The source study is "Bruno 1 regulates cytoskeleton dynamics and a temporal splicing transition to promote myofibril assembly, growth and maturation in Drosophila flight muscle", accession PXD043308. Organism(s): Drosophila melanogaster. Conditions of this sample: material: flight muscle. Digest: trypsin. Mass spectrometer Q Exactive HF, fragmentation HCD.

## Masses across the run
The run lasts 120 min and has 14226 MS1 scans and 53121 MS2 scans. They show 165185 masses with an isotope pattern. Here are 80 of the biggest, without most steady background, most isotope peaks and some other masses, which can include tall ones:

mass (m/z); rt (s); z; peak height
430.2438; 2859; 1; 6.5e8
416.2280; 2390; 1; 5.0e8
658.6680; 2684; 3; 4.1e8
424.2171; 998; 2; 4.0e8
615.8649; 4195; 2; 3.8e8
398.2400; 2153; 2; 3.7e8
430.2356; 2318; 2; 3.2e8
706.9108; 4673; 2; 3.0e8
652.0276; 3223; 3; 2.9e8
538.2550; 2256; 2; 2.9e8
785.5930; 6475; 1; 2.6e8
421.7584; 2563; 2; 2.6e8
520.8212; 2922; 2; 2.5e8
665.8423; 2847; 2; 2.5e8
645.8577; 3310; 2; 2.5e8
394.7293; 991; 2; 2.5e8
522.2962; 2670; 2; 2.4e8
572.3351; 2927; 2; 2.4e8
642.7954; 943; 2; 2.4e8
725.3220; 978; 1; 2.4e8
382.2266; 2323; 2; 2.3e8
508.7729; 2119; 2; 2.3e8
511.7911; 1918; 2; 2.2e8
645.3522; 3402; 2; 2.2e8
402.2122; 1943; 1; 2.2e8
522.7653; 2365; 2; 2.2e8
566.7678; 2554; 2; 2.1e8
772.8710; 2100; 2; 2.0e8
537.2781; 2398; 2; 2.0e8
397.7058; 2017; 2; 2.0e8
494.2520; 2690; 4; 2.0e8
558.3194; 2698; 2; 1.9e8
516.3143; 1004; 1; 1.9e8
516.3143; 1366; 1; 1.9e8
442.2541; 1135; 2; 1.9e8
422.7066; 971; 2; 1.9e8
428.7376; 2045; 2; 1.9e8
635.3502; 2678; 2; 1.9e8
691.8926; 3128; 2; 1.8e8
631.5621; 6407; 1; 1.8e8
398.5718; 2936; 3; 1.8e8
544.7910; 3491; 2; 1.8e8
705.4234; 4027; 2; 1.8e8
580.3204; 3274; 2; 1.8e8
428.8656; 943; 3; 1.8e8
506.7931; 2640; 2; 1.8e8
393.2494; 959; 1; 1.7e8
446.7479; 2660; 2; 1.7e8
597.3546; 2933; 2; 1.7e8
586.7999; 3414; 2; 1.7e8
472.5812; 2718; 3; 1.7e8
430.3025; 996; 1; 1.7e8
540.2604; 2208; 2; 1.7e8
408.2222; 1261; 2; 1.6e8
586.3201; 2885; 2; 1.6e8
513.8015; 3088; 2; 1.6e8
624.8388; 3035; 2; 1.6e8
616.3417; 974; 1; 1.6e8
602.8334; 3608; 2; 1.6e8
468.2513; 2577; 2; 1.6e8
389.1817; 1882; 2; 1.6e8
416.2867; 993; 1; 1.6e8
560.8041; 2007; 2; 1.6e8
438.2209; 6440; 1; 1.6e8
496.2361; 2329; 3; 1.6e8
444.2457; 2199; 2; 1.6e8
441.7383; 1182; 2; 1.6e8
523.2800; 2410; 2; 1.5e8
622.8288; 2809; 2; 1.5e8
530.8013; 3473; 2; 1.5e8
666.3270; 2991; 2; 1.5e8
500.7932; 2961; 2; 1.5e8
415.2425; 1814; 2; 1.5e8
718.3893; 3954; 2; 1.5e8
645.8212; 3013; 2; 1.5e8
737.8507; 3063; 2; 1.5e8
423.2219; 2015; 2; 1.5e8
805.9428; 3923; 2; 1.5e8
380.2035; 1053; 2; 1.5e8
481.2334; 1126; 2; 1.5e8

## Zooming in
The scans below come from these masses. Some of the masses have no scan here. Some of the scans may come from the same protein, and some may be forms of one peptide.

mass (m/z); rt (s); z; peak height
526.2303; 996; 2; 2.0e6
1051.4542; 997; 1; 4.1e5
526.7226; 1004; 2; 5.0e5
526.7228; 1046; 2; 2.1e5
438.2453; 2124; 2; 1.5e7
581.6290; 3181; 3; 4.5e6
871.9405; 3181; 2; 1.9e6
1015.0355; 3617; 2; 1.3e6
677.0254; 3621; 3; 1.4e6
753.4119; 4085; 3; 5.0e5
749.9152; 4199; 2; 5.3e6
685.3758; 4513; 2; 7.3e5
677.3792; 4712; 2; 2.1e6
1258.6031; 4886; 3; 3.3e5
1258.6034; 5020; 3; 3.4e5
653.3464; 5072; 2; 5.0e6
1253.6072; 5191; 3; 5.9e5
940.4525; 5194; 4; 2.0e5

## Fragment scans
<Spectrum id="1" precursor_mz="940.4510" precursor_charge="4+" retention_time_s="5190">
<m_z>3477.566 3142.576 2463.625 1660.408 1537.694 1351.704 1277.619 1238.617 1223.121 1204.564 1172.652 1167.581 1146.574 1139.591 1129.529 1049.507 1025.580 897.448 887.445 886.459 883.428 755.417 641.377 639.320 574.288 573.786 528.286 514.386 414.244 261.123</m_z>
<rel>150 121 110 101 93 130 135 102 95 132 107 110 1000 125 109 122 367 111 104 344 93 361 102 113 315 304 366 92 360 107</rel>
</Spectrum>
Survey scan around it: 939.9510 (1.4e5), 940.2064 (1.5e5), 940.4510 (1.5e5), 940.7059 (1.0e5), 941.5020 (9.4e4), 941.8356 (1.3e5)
Ion assignments: PY internal (261.123), y4 (414.244), y5 (528.286), y10(2+) (573.786), y10(2+) M+1 (574.288), y11(2+) (639.320), y6 (641.377), y7 (755.417), y8 (886.459), y9 (1049.507), y10-NH3 (1129.529), y10 (1146.574), y20(2+) (1204.564), y11 (1277.619)
Top candidate: LMDEIVQ(+0.98)LAAYTPTDHFEQYIMPYMNLNPAAR via the M+2 peak
Chance of being right: 55%
Other possibilities: LMDEIVQLAAYTPTDHFEQYIMPYMNLNPAAR via the M+3 peak (prob. 30%)
Source protein: Maternal protein exuperantia (exu, P28750)

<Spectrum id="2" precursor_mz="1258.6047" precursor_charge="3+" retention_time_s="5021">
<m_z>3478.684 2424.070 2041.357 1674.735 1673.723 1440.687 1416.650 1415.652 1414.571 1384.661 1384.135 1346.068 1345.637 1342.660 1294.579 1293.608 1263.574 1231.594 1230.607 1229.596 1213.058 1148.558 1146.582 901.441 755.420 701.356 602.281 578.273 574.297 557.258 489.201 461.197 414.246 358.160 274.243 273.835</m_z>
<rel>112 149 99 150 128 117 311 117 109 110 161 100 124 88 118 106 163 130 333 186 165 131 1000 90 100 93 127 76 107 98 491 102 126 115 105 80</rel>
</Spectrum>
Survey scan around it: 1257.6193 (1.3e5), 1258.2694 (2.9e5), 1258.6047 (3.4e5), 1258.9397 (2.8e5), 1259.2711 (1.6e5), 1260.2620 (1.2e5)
Ion assignments: DEI internal (358.160), y4 (414.246), b4 (489.201), b5 (602.281), b6 (701.356), y7 (755.420), y10 (1146.582), b11-NH3 (1230.607), b21-NH3(2+) (1231.594), y11 (1293.608), y24(2+) (1415.652), y20 (2424.070)
Top candidate: LMDEIVQLAAYTPTDHFEQYIM(+15.99)PYMNLNPAAR via the M+2 peak
Chance of being right: 70%
Other possibilities: LMDEIVQLAAYTPTDHFEQ(+0.98)YIM(+15.99)PYMNLNPAAR via the M+1 peak (prob. 15%)
Source protein: Maternal protein exuperantia (exu, P28750)

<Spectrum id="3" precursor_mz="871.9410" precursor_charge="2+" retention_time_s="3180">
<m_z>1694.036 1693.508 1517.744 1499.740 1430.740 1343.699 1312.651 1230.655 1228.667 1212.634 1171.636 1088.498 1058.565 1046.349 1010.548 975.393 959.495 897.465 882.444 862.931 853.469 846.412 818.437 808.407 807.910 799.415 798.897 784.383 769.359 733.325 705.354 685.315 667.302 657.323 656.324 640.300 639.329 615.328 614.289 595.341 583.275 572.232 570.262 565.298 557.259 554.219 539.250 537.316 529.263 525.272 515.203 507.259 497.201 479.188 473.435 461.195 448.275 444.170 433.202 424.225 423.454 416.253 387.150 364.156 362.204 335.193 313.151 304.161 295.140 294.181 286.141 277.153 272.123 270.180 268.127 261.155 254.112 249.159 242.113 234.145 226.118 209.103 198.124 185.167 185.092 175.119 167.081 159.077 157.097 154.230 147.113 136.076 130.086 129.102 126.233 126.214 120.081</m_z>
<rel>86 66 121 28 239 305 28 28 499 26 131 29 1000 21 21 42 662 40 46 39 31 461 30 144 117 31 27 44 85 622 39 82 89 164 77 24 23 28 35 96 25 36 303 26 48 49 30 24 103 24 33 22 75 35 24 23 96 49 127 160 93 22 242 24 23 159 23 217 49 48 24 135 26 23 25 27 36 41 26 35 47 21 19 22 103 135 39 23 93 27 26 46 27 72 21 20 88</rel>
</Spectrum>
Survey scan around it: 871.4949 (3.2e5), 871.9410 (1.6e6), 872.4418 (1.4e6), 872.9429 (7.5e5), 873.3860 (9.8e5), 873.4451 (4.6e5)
Ion assignments: immonium Y (136.076), PS-CO internal (157.097), PS-H2O internal (167.081), y1 (175.119), PS internal (185.092), a3 (198.124), b3 (226.118), GPS internal (242.113), IY-CO internal (249.159), PSS-H2O internal (254.112), GIV internal (270.180), PSS internal (272.123), IY internal (277.153), DGI internal (286.141), b4-H2O (295.140), y2 (304.161), b4 (313.151), PSSD internal (387.150), y3 (433.202), PSSDG internal (444.170), b6-H2O (497.201), b6 (515.203), b7-H2O (554.219), PSSDGI internal (557.259), y4 (570.262), b7 (572.232), a8 (657.323), b8-H2O (667.302), b8 (685.315), y5 (733.325), b9 (784.383), y14-H2O(2+) (798.897), y14(2+) (807.910), y14(2+) M+1 (808.407), y6 (846.412), precursor-H2O(2+) (862.931), b10 (897.465), y7 (959.495), b11 (1010.548), y8 (1058.565), y9 (1171.636), y10 (1228.667), y11 (1343.699), y12 (1430.740), y13-H2O (1499.740), y13 (1517.744)
Top candidate: AGPSSDGIVLIYHEER
Chance of being right: 99%
Other possibilities: none
Source protein: Maternal protein exuperantia (exu, P28750)

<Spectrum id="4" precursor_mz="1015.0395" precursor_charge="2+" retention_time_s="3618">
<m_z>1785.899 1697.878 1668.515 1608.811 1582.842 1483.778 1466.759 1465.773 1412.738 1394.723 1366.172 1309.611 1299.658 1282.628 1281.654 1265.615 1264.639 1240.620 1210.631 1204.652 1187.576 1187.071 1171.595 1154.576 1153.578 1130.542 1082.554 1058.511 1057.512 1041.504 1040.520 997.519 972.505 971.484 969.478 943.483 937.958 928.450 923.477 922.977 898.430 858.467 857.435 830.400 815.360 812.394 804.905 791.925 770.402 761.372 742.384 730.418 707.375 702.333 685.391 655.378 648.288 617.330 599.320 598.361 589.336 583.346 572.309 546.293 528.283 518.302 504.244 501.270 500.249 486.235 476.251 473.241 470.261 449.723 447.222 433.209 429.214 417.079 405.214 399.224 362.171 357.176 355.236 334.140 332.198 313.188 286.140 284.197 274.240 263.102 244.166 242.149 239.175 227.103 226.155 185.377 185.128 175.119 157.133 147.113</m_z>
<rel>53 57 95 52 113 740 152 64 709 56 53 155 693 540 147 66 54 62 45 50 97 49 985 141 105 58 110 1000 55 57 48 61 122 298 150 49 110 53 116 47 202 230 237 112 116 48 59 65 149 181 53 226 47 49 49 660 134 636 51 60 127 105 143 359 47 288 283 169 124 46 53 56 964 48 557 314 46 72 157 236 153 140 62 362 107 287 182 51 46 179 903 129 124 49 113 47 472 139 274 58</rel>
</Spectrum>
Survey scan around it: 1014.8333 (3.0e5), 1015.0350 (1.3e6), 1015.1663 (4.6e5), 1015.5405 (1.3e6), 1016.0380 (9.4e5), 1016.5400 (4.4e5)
Ion assignments: y1 (147.113), a2 (157.133), b2 (185.128), y2-H2O (226.155), PE internal (227.103), LQ internal (242.149), y2 (244.166), FD internal (263.102), VAL internal (284.197), DVA internal (286.140), ALQ internal (313.188), b3 (332.198), AFD internal (334.140), LQL internal (355.236), FDV internal (362.171), DVAL internal (399.224), b4-H2O (429.214), AFDV internal (433.209), b4 (447.222), y4 (470.261), b5-H2O (528.283), b5 (546.293), a6 (589.336), y5 (598.361), b6-H2O (599.320), b6 (617.330), y6 (655.378), b7 (730.418), y14(2+) (742.384), y7 (770.402), y15(2+) (791.925), y8 (857.435), b8 (858.467), y17(2+) (922.977), y9 (971.484), y10 (1058.511), y11-H2O (1153.578), y11-NH3 (1154.576), y11 (1171.595), y12-H2O (1281.654), y12-NH3 (1282.628), y12 (1299.658), y13-H2O (1394.723), y13 (1412.738), y14-H2O (1465.773), y14-NH3 (1466.759), y14 (1483.778), y15 (1582.842), y16 (1697.878), b17 (1785.899)
Top candidate: LAFDVALQLSNSDGKPEPK
Chance of being right: 99%
Other possibilities: none
Source protein: Maternal protein exuperantia (exu, P28750)

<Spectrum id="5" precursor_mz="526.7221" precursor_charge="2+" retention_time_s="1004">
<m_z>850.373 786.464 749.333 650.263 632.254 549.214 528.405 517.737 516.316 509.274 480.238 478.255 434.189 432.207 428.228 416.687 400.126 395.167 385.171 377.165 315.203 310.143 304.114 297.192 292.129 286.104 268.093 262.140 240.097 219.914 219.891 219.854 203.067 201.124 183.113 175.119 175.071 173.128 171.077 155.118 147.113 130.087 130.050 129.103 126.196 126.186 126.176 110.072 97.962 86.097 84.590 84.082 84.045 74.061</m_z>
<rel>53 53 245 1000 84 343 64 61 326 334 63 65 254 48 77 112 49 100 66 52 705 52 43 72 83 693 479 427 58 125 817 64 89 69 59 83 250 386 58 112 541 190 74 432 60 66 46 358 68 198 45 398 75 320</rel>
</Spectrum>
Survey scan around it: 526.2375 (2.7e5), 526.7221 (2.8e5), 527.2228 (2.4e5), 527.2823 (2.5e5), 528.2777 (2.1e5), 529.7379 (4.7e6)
Ion assignments: immonium T (74.061), immonium K-NH3 (84.082), y1-H2O (129.103), y1-NH3 (130.087), y1 (147.113), TV-CO internal (173.128), a2 (175.071), TV-H2O internal (183.113), TV internal (201.124), b2 (203.067), y2 (262.140), b3-H2O (286.104), b3 (304.114), y3 (377.165), b4-H2O (385.171), y8-H2O(2+) (416.687), y4 (434.189), y5 (549.214), y6-H2O (632.254), y6 (650.263), y7 (749.333), y8 (850.373)
Top candidate: DSTVTN(+0.98)GDDK
Chance of being right: 99%
Other possibilities: none
Source protein: Maternal protein exuperantia (exu, P28750)

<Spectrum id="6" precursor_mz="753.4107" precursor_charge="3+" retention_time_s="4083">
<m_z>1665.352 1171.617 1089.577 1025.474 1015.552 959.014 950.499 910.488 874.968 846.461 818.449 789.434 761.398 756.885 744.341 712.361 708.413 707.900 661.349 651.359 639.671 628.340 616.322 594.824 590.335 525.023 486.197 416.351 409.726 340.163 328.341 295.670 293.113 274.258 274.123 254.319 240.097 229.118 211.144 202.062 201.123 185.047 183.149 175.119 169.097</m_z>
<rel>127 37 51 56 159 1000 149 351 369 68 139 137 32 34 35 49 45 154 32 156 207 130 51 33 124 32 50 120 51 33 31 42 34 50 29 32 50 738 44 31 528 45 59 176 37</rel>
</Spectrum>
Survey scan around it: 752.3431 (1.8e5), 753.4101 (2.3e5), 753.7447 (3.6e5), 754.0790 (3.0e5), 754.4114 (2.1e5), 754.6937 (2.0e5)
Ion assignments: PA internal (169.097), y1 (175.119), LP-CO internal (183.149), a2 (201.123), LP internal (211.144), b2 (229.118), y5(2+) (295.670), PAGN internal (340.163), y7(2+) (409.726), y5 (590.335), y11(2+) (594.824), y12(2+) (651.359), y13(2+) (707.900), y14(2+) (789.434), y7 (818.449), y15(2+) (846.461), y16(2+) (874.968), y17(2+) (910.488), y18-NH3(2+) (950.499), y18(2+) (959.014), y19(2+) (1015.552), y10 (1089.577), y11-NH3 (1171.617)
Top candidate: VELPAGNYILVGVDIDTTGRR
Chance of being right: 99%
Other possibilities: none
Source protein: Maternal protein exuperantia (exu, P28750)

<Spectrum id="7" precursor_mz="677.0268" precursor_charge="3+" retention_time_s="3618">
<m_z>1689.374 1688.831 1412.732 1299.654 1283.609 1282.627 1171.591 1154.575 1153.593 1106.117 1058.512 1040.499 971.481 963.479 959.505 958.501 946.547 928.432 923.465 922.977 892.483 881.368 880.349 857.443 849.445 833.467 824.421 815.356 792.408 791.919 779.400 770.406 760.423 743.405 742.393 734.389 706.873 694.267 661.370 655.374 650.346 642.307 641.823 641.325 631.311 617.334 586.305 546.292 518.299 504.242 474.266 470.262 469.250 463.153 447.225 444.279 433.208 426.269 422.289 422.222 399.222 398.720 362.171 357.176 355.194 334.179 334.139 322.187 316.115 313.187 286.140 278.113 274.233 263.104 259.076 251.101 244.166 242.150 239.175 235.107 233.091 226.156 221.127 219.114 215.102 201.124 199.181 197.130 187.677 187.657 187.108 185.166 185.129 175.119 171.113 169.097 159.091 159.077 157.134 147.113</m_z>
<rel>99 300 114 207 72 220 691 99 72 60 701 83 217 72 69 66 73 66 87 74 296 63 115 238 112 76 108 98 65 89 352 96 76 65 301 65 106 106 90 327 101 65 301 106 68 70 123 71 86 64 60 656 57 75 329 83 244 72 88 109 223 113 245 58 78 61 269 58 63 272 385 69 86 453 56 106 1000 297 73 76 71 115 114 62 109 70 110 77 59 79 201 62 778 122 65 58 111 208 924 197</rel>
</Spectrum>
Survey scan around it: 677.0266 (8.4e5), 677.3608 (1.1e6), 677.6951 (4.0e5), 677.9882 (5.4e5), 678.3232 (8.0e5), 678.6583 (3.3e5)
Same neutral mass as scan 4, at another charge and at about the same time. The peaks in common include scan 4's y9, y10, y11, y12, y13, y14(2+), y15(2+) and y17(2+).
Ion assignments: y1 (147.113), a2 (157.134), VA internal (171.113), b2 (185.129), y3(2+) (187.108), LS internal (201.124), DV internal (215.102), AF internal (219.114), y2-H2O (226.156), FD-CO internal (235.107), LQ internal (242.150), y2 (244.166), FD internal (263.104), DVA internal (286.140), ALQ internal (313.187), AFD internal (334.139), y3-H2O (355.194), FDV internal (362.171), DVAL internal (399.222), ALQL internal (426.269), AFDV internal (433.208), b4 (447.225), y4 (470.262), a5 (518.299), b5 (546.292), y11(2+) (586.305), b6 (617.334), y12-H2O(2+) (641.325), y12-NH3(2+) (641.823), y6 (655.374), y13(2+) (706.873), y14(2+) (742.393), y7 (770.406), y15(2+) (791.919), y16(2+) (849.445), y8 (857.443), y17(2+) (922.977), y18(2+) (958.501), y9 (971.481), y10-H2O (1040.499), y10 (1058.512), y11-H2O (1153.593), y11-NH3 (1154.575), y11 (1171.591), y12-NH3 (1282.627), y12 (1299.654), y13 (1412.732)
Top candidate: LAFDVALQLSNSDGKPEPK
Chance of being right: 99%
Other possibilities: none
Source protein: Maternal protein exuperantia (exu, P28750)

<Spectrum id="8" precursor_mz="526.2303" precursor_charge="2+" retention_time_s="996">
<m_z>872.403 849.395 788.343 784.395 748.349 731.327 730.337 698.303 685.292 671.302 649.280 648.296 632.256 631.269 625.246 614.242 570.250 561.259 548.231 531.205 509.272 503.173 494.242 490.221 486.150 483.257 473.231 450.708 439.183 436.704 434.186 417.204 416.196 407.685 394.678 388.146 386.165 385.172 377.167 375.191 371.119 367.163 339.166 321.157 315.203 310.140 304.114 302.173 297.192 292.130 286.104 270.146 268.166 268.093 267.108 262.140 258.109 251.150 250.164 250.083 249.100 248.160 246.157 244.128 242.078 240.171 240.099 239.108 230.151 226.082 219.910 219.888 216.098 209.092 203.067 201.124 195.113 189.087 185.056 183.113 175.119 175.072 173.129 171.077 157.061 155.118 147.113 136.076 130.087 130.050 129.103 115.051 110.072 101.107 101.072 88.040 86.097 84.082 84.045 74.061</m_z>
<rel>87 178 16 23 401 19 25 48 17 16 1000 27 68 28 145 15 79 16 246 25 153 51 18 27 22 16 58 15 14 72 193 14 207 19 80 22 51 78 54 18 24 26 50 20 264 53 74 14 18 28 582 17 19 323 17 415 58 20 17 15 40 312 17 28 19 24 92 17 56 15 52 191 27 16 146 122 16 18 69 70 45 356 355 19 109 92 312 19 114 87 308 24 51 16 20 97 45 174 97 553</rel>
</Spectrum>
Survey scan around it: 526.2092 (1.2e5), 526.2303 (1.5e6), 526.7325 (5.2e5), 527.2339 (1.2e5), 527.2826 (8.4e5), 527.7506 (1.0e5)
Relative to scan 5, the neutral mass is about 0.98 Da lighter. The peaks in common include that scan's b2, b3, y1, y2, y3 and y4. Shifted by that mass: scan 5's y5 to 548.231, y6 to 649.280, y7 to 748.349, y8 to 849.395.
Ion assignments: immonium T (74.061), immonium K-NH3 (84.082), a1 (88.040), immonium K (101.107), y1-H2O (129.103), y1-NH3 (130.087), y1 (147.113), ST-H2O internal (171.077), TV-CO internal (173.129), a2 (175.072), TV-H2O internal (183.113), b2-H2O (185.056), ST internal (189.087), TV internal (201.124), b2 (203.067), TN internal (216.098), y2-H2O (244.128), y2 (262.140), b3-H2O (286.104), TVT internal (302.173), b3 (304.114), y3 (377.167), b4-H2O (385.172), TNGD internal (388.146), y8-H2O(2+) (416.196), y4 (434.186), y5-NH3 (531.205), y5 (548.231), y6-H2O (631.269), y6-NH3 (632.256), y6 (649.280), y7-H2O (730.337), y7-NH3 (731.327), y7 (748.349), y8 (849.395)
Top candidate: DSTVTNGDDK
Chance of being right: 99%
Other possibilities: none
Source protein: Maternal protein exuperantia (exu, P28750)

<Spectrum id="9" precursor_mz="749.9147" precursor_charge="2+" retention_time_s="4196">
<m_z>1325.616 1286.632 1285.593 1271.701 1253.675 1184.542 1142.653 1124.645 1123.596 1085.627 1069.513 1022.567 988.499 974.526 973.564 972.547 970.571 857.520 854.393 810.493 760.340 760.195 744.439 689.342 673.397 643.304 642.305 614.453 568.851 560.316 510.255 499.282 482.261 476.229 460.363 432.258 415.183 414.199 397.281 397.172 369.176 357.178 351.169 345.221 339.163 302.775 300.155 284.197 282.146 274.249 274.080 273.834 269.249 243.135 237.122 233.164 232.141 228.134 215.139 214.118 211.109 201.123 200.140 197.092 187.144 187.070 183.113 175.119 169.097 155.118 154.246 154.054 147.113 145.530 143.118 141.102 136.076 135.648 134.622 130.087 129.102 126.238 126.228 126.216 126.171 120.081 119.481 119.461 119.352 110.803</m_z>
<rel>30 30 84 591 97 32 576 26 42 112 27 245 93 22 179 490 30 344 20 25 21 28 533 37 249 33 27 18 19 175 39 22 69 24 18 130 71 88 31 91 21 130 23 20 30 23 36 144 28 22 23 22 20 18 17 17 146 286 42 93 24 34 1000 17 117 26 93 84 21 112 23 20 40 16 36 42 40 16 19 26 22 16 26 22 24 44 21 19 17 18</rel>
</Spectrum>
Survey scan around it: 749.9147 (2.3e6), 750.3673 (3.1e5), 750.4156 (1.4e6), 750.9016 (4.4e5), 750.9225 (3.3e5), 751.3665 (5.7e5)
Ion assignments: y1 (175.119), SI-H2O internal (183.113), EG internal (187.070), a2 (200.140), SI internal (201.123), b2-NH3 (211.109), IE-CO internal (215.139), b2 (228.134), y2 (232.141), IE internal (243.135), IEG-H2O internal (282.146), IEG internal (300.155), b3-H2O (339.163), y3 (345.221), b3 (357.178), b4-NH3 (397.172), b4 (414.199), EGLD internal (415.183), y4 (432.258), b5-NH3 (510.255), y5 (560.316), b6 (642.305), y6 (673.397), y7 (744.439), y8 (857.520), y9 (972.547), y10 (1085.627), y11-H2O (1124.645), y11 (1142.653), y12-H2O (1253.675), y12 (1271.701)
Top candidate: NIEGLDIALQSIGR
Chance of being right: 99%
Other possibilities: none
Source protein: Maternal protein exuperantia (exu, P28750)
Likely also present: GIILIGEIGGVAEEK, 2+, precursor 749.43. Ions: y1 (147.113), b3 (284.197), b4 (397.281), y7 (689.342), y10 (988.499)

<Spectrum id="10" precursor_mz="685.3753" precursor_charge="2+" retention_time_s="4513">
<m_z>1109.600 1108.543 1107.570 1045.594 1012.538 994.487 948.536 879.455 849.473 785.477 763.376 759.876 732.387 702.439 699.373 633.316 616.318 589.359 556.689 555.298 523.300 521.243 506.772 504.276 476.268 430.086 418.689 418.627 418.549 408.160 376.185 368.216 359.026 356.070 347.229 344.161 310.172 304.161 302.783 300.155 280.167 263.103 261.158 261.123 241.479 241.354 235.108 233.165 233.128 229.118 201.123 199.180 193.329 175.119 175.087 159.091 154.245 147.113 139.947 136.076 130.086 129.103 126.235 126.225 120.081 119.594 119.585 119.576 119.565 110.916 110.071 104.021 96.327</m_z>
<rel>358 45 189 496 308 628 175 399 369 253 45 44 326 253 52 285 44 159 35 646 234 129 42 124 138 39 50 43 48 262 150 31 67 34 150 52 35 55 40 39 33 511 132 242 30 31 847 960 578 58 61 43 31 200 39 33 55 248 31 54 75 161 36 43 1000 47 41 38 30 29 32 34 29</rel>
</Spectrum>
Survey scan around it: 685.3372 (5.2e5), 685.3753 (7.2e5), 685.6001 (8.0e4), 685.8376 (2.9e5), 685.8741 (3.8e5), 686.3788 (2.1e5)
Ion assignments: immonium F (120.081), y1-H2O (129.103), y1-NH3 (130.086), immonium Y (136.076), y1 (147.113), a2 (233.165), b2 (261.158), y3 (347.229), PYM(+15.99) internal (408.160), y4 (476.268), y8(2+) (506.772), IPYM(+15.99) internal (521.243), y9-CH4SO(2+) (523.300), y9(2+) (555.298), y5 (589.359), y6 (702.439), b6-H2O (763.376), y7-CH4SO (785.477), y7 (849.473), y8-CH4SO (948.536), y8 (1012.538), y9-CH4SO (1045.594), y9 (1109.600)
Top candidate: FIPYM(+15.99)ILESLK
Chance of being right: 99%
Other possibilities: none
Source protein: Maternal protein exuperantia (exu, P28750)
Likely also present: DFIDFVETVER, 2+, precursor 685.34. Ions: y1 (175.119), b2 (263.103), y2 (304.161), b3 (376.185), y4 (504.276), y5 (633.316), y6 (732.387), y7 (879.455), y8 (994.487), y9 (1107.570)

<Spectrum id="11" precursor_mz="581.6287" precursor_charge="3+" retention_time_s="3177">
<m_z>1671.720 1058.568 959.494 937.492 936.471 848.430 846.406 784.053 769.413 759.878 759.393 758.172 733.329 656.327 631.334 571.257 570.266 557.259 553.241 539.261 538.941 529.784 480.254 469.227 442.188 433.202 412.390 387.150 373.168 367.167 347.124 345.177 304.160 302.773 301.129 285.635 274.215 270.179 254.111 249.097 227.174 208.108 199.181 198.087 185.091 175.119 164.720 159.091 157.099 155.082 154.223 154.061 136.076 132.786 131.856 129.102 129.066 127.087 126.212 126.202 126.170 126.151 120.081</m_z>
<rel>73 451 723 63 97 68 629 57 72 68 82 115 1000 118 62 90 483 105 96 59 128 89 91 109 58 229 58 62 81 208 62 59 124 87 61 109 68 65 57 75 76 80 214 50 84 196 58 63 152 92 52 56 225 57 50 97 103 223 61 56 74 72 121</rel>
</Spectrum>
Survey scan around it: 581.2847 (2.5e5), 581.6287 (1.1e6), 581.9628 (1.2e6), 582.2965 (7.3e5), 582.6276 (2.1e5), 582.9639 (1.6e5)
The same neutral mass as scan 3, in a different charge state and at about the same time. Recurring here: that scan's y1, y2, y3, y4, y5, y6, y7 and y8.
Ion assignments: GP-CO internal (127.087), b2 (129.066), immonium Y (136.076), GP internal (155.082), PS-CO internal (157.099), y1 (175.119), PS internal (185.091), LI-CO internal (199.181), b3-H2O (208.108), LI internal (227.174), GIV internal (270.179), y4(2+) (285.635), YH internal (301.129), y2 (304.160), y5(2+) (367.167), SDGI internal (373.168), PSSD internal (387.150), y3 (433.202), y7(2+) (480.254), y8(2+) (529.784), y14(3+) (538.941), y4-NH3 (553.241), PSSDGI internal (557.259), y4 (570.266), y5 (733.329), y13(2+) (759.393), y6 (846.406), y7 (959.494), y8 (1058.568)
Top candidate: AGPSSDGIVLIYHEER
Chance of being right: 99%
Other possibilities: none
Source protein: Maternal protein exuperantia (exu, P28750)

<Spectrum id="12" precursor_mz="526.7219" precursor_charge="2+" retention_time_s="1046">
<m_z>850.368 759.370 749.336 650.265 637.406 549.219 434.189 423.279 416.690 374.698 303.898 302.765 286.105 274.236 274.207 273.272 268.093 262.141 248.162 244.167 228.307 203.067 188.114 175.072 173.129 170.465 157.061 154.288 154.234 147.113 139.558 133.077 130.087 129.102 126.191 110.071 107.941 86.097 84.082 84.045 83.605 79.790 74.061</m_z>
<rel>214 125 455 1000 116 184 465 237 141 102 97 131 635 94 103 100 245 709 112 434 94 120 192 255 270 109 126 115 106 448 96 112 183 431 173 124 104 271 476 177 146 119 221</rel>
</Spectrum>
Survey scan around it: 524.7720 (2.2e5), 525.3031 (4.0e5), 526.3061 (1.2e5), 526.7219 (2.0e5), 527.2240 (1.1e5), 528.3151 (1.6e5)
The same precursor as scan 5. The peaks in common include that scan's b2, y1, y2, y4, y5, y6 and y7.
Ion assignments: immonium T (74.061), immonium K-NH3 (84.082), y1-H2O (129.102), y1-NH3 (130.087), y1 (147.113), a2 (175.072), b2 (203.067), y2 (262.141), b3-H2O (286.105), y8-H2O(2+) (416.690), y4 (434.189), y5 (549.219), y6 (650.265), y7 (749.336)
Top candidate: DSTVTN(+0.98)GDDK
Chance of being right: 99%
Other possibilities: none
Source protein: Maternal protein exuperantia (exu, P28750)

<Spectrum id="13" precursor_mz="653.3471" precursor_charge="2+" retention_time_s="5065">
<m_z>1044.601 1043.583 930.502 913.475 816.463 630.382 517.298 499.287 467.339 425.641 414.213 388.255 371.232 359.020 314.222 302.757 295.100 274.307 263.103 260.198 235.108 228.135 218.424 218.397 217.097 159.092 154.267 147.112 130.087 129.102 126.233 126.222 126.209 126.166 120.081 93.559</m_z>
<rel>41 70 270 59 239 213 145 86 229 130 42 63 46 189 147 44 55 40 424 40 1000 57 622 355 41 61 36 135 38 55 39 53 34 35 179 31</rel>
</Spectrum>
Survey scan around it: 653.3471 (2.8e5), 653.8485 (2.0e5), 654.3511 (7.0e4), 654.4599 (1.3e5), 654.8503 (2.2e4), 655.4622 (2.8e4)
Ion assignments: immonium F (120.081), y1-H2O (129.102), y1-NH3 (130.087), y1 (147.112), immonium W (159.092), LN internal (228.135), a2 (235.108), y2 (260.198), b2 (263.103), y3-NH3 (371.232), y3 (388.255), LNW internal (414.213), y4-H2O (499.287), y4 (517.298), y5 (630.382), y6 (816.463), y7-NH3 (913.475), y7 (930.502), y8 (1043.583)
Top candidate: DFLNWLEQLK
Chance of being right: 99%
Other possibilities: none
Source protein: Maternal protein exuperantia (exu, P28750)

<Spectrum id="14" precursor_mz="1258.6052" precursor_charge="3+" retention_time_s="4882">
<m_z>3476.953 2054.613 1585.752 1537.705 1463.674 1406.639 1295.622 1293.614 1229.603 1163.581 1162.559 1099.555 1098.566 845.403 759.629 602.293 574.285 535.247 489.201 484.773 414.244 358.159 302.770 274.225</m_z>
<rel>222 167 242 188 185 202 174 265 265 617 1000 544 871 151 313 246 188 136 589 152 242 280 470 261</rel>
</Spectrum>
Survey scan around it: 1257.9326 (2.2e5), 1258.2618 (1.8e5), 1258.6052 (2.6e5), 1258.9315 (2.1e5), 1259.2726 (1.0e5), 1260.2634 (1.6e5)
Ion assignments: DEI internal (358.159), y4 (414.244), b4 (489.201), b5 (602.293), y10-CH4SO (1098.566), y10 (1162.559), b11-H2O (1229.603), y11 (1293.614), y24-H2O(2+) (1406.639), y25-NH3(2+) (1463.674), y27(2+) (1585.752)
Top candidate: LMDEIVQLAAYTPTDHFEQYIMPYM(+15.99)NLNPAAR via the M+2 peak
Chance of being right: 60%
Other possibilities: none
Source protein: Maternal protein exuperantia (exu, P28750), if the peptide is right

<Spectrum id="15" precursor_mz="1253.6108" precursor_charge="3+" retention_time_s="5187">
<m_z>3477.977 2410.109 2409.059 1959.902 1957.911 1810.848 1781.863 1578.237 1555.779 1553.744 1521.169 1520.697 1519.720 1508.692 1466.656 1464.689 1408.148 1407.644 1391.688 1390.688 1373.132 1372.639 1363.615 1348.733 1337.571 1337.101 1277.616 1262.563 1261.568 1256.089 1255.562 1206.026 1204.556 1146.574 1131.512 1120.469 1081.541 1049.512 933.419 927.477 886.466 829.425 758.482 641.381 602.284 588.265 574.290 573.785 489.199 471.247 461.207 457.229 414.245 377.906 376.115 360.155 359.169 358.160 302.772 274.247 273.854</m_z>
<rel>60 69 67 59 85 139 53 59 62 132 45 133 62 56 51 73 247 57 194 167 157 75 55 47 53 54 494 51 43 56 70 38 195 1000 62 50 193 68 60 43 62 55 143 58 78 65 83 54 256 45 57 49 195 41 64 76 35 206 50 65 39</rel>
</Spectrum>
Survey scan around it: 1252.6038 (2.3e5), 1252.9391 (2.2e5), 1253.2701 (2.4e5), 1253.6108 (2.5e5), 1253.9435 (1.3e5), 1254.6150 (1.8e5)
Ion assignments: DEI internal (358.160), b3 (360.155), MDE internal (376.115), y4 (414.245), DEIV internal (457.229), a4 (461.207), b4 (489.199), y10(2+) (573.785), a5 (574.290), b5 (602.284), y6 (641.381), b7 (829.425), y8 (886.466), y9 (1049.512), y10 (1146.574), y20(2+) (1204.556), y11 (1277.616), y23-NH3(2+) (1363.615), y12 (1390.688), y12 M+1 (1391.688), y24(2+) (1407.644), y24(2+) M+1 (1408.148), y26-NH3(2+) (1519.720), y13 (1553.744), b16-NH3 (1781.863), y15 (1810.848), y16 (1957.911)
Top candidate: LMDEIVQLAAYTPTDHFEQYIMPYMNLNPAAR via the M+3 peak
Chance of being right: 90%
Other possibilities: LMDEIVQ(+0.98)LAAYTPTDHFEQYIMPYMNLNPAAR via the M+2 peak (prob. 5%)
Source protein: Maternal protein exuperantia (exu, P28750)

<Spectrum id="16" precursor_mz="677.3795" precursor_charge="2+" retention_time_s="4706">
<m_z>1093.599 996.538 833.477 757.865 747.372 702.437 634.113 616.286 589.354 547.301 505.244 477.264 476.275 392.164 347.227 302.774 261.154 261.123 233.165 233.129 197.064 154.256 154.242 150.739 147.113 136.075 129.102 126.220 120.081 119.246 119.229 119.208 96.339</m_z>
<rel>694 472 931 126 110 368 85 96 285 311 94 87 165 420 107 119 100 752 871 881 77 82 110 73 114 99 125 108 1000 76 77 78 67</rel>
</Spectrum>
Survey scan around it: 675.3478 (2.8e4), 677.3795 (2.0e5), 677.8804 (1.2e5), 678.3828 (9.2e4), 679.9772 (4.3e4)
Compared with scan 10, this peptide measures about 15.99 Da lighter. Shared peaks include scan 10's y1, y3, y4, y5 and y6. Shifted by that mass, divided by the ion's charge: scan 10's y7 to 833.477, y8 to 996.538, y9 to 1093.599, y9(2+) to 547.301.
Ion assignments: immonium F (120.081), y1-H2O (129.102), immonium Y (136.075), y1 (147.113), PY-CO internal (233.129), a2 (233.165), PY internal (261.123), y3 (347.227), PYM internal (392.164), y4 (476.275), IPYM internal (505.244), y9(2+) (547.301), y5 (589.354), y6 (702.437), PYMILE internal (747.372), y7 (833.477), y8 (996.538), y9 (1093.599)
Top candidate: FIPYMILESLK
Chance of being right: 99%
Other possibilities: none
Source protein: Maternal protein exuperantia (exu, P28750)

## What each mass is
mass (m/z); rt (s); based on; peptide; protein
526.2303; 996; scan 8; DSTVTNGDDK; exu
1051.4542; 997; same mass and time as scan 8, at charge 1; DSTVTNGDDK; exu
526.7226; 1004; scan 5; DSTVTN(+0.98)GDDK; exu
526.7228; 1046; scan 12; DSTVTN(+0.98)GDDK; exu
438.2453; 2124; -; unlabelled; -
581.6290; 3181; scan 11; AGPSSDGIVLIYHEER; exu
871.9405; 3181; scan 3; AGPSSDGIVLIYHEER; exu
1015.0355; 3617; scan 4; LAFDVALQLSNSDGKPEPK; exu
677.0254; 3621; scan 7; LAFDVALQLSNSDGKPEPK; exu
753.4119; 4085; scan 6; VELPAGNYILVGVDIDTTGRR; exu
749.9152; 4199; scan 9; NIEGLDIALQSIGR; exu
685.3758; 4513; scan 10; FIPYM(+15.99)ILESLK; exu
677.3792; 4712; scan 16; FIPYMILESLK; exu
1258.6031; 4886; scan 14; LMDEIVQLAAYTPTDHFEQYIMPYM(+15.99)NLNPAAR via the M+2 peak (uncertain); exu, if the peptide is right
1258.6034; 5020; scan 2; LMDEIVQLAAYTPTDHFEQYIM(+15.99)PYMNLNPAAR via the M+2 peak (uncertain); exu
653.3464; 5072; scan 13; DFLNWLEQLK; exu
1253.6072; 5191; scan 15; LMDEIVQLAAYTPTDHFEQYIMPYMNLNPAAR via the M+3 peak; exu
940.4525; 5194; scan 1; LMDEIVQ(+0.98)LAAYTPTDHFEQYIMPYMNLNPAAR via the M+2 peak (uncertain); exu

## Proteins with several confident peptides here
- Scans 1, 2, 3, 4, 5, 6, 7, 8, 9, 10, 11, 12, 13, 15 and 16: 8 peptides of Maternal protein exuperantia (exu, P28750). These scans cover residues 26-78, 114-123, 126-141, 143-153, 234-243, 267-285 and 367-380 of its 532 residues. Scan 14 may belong here too.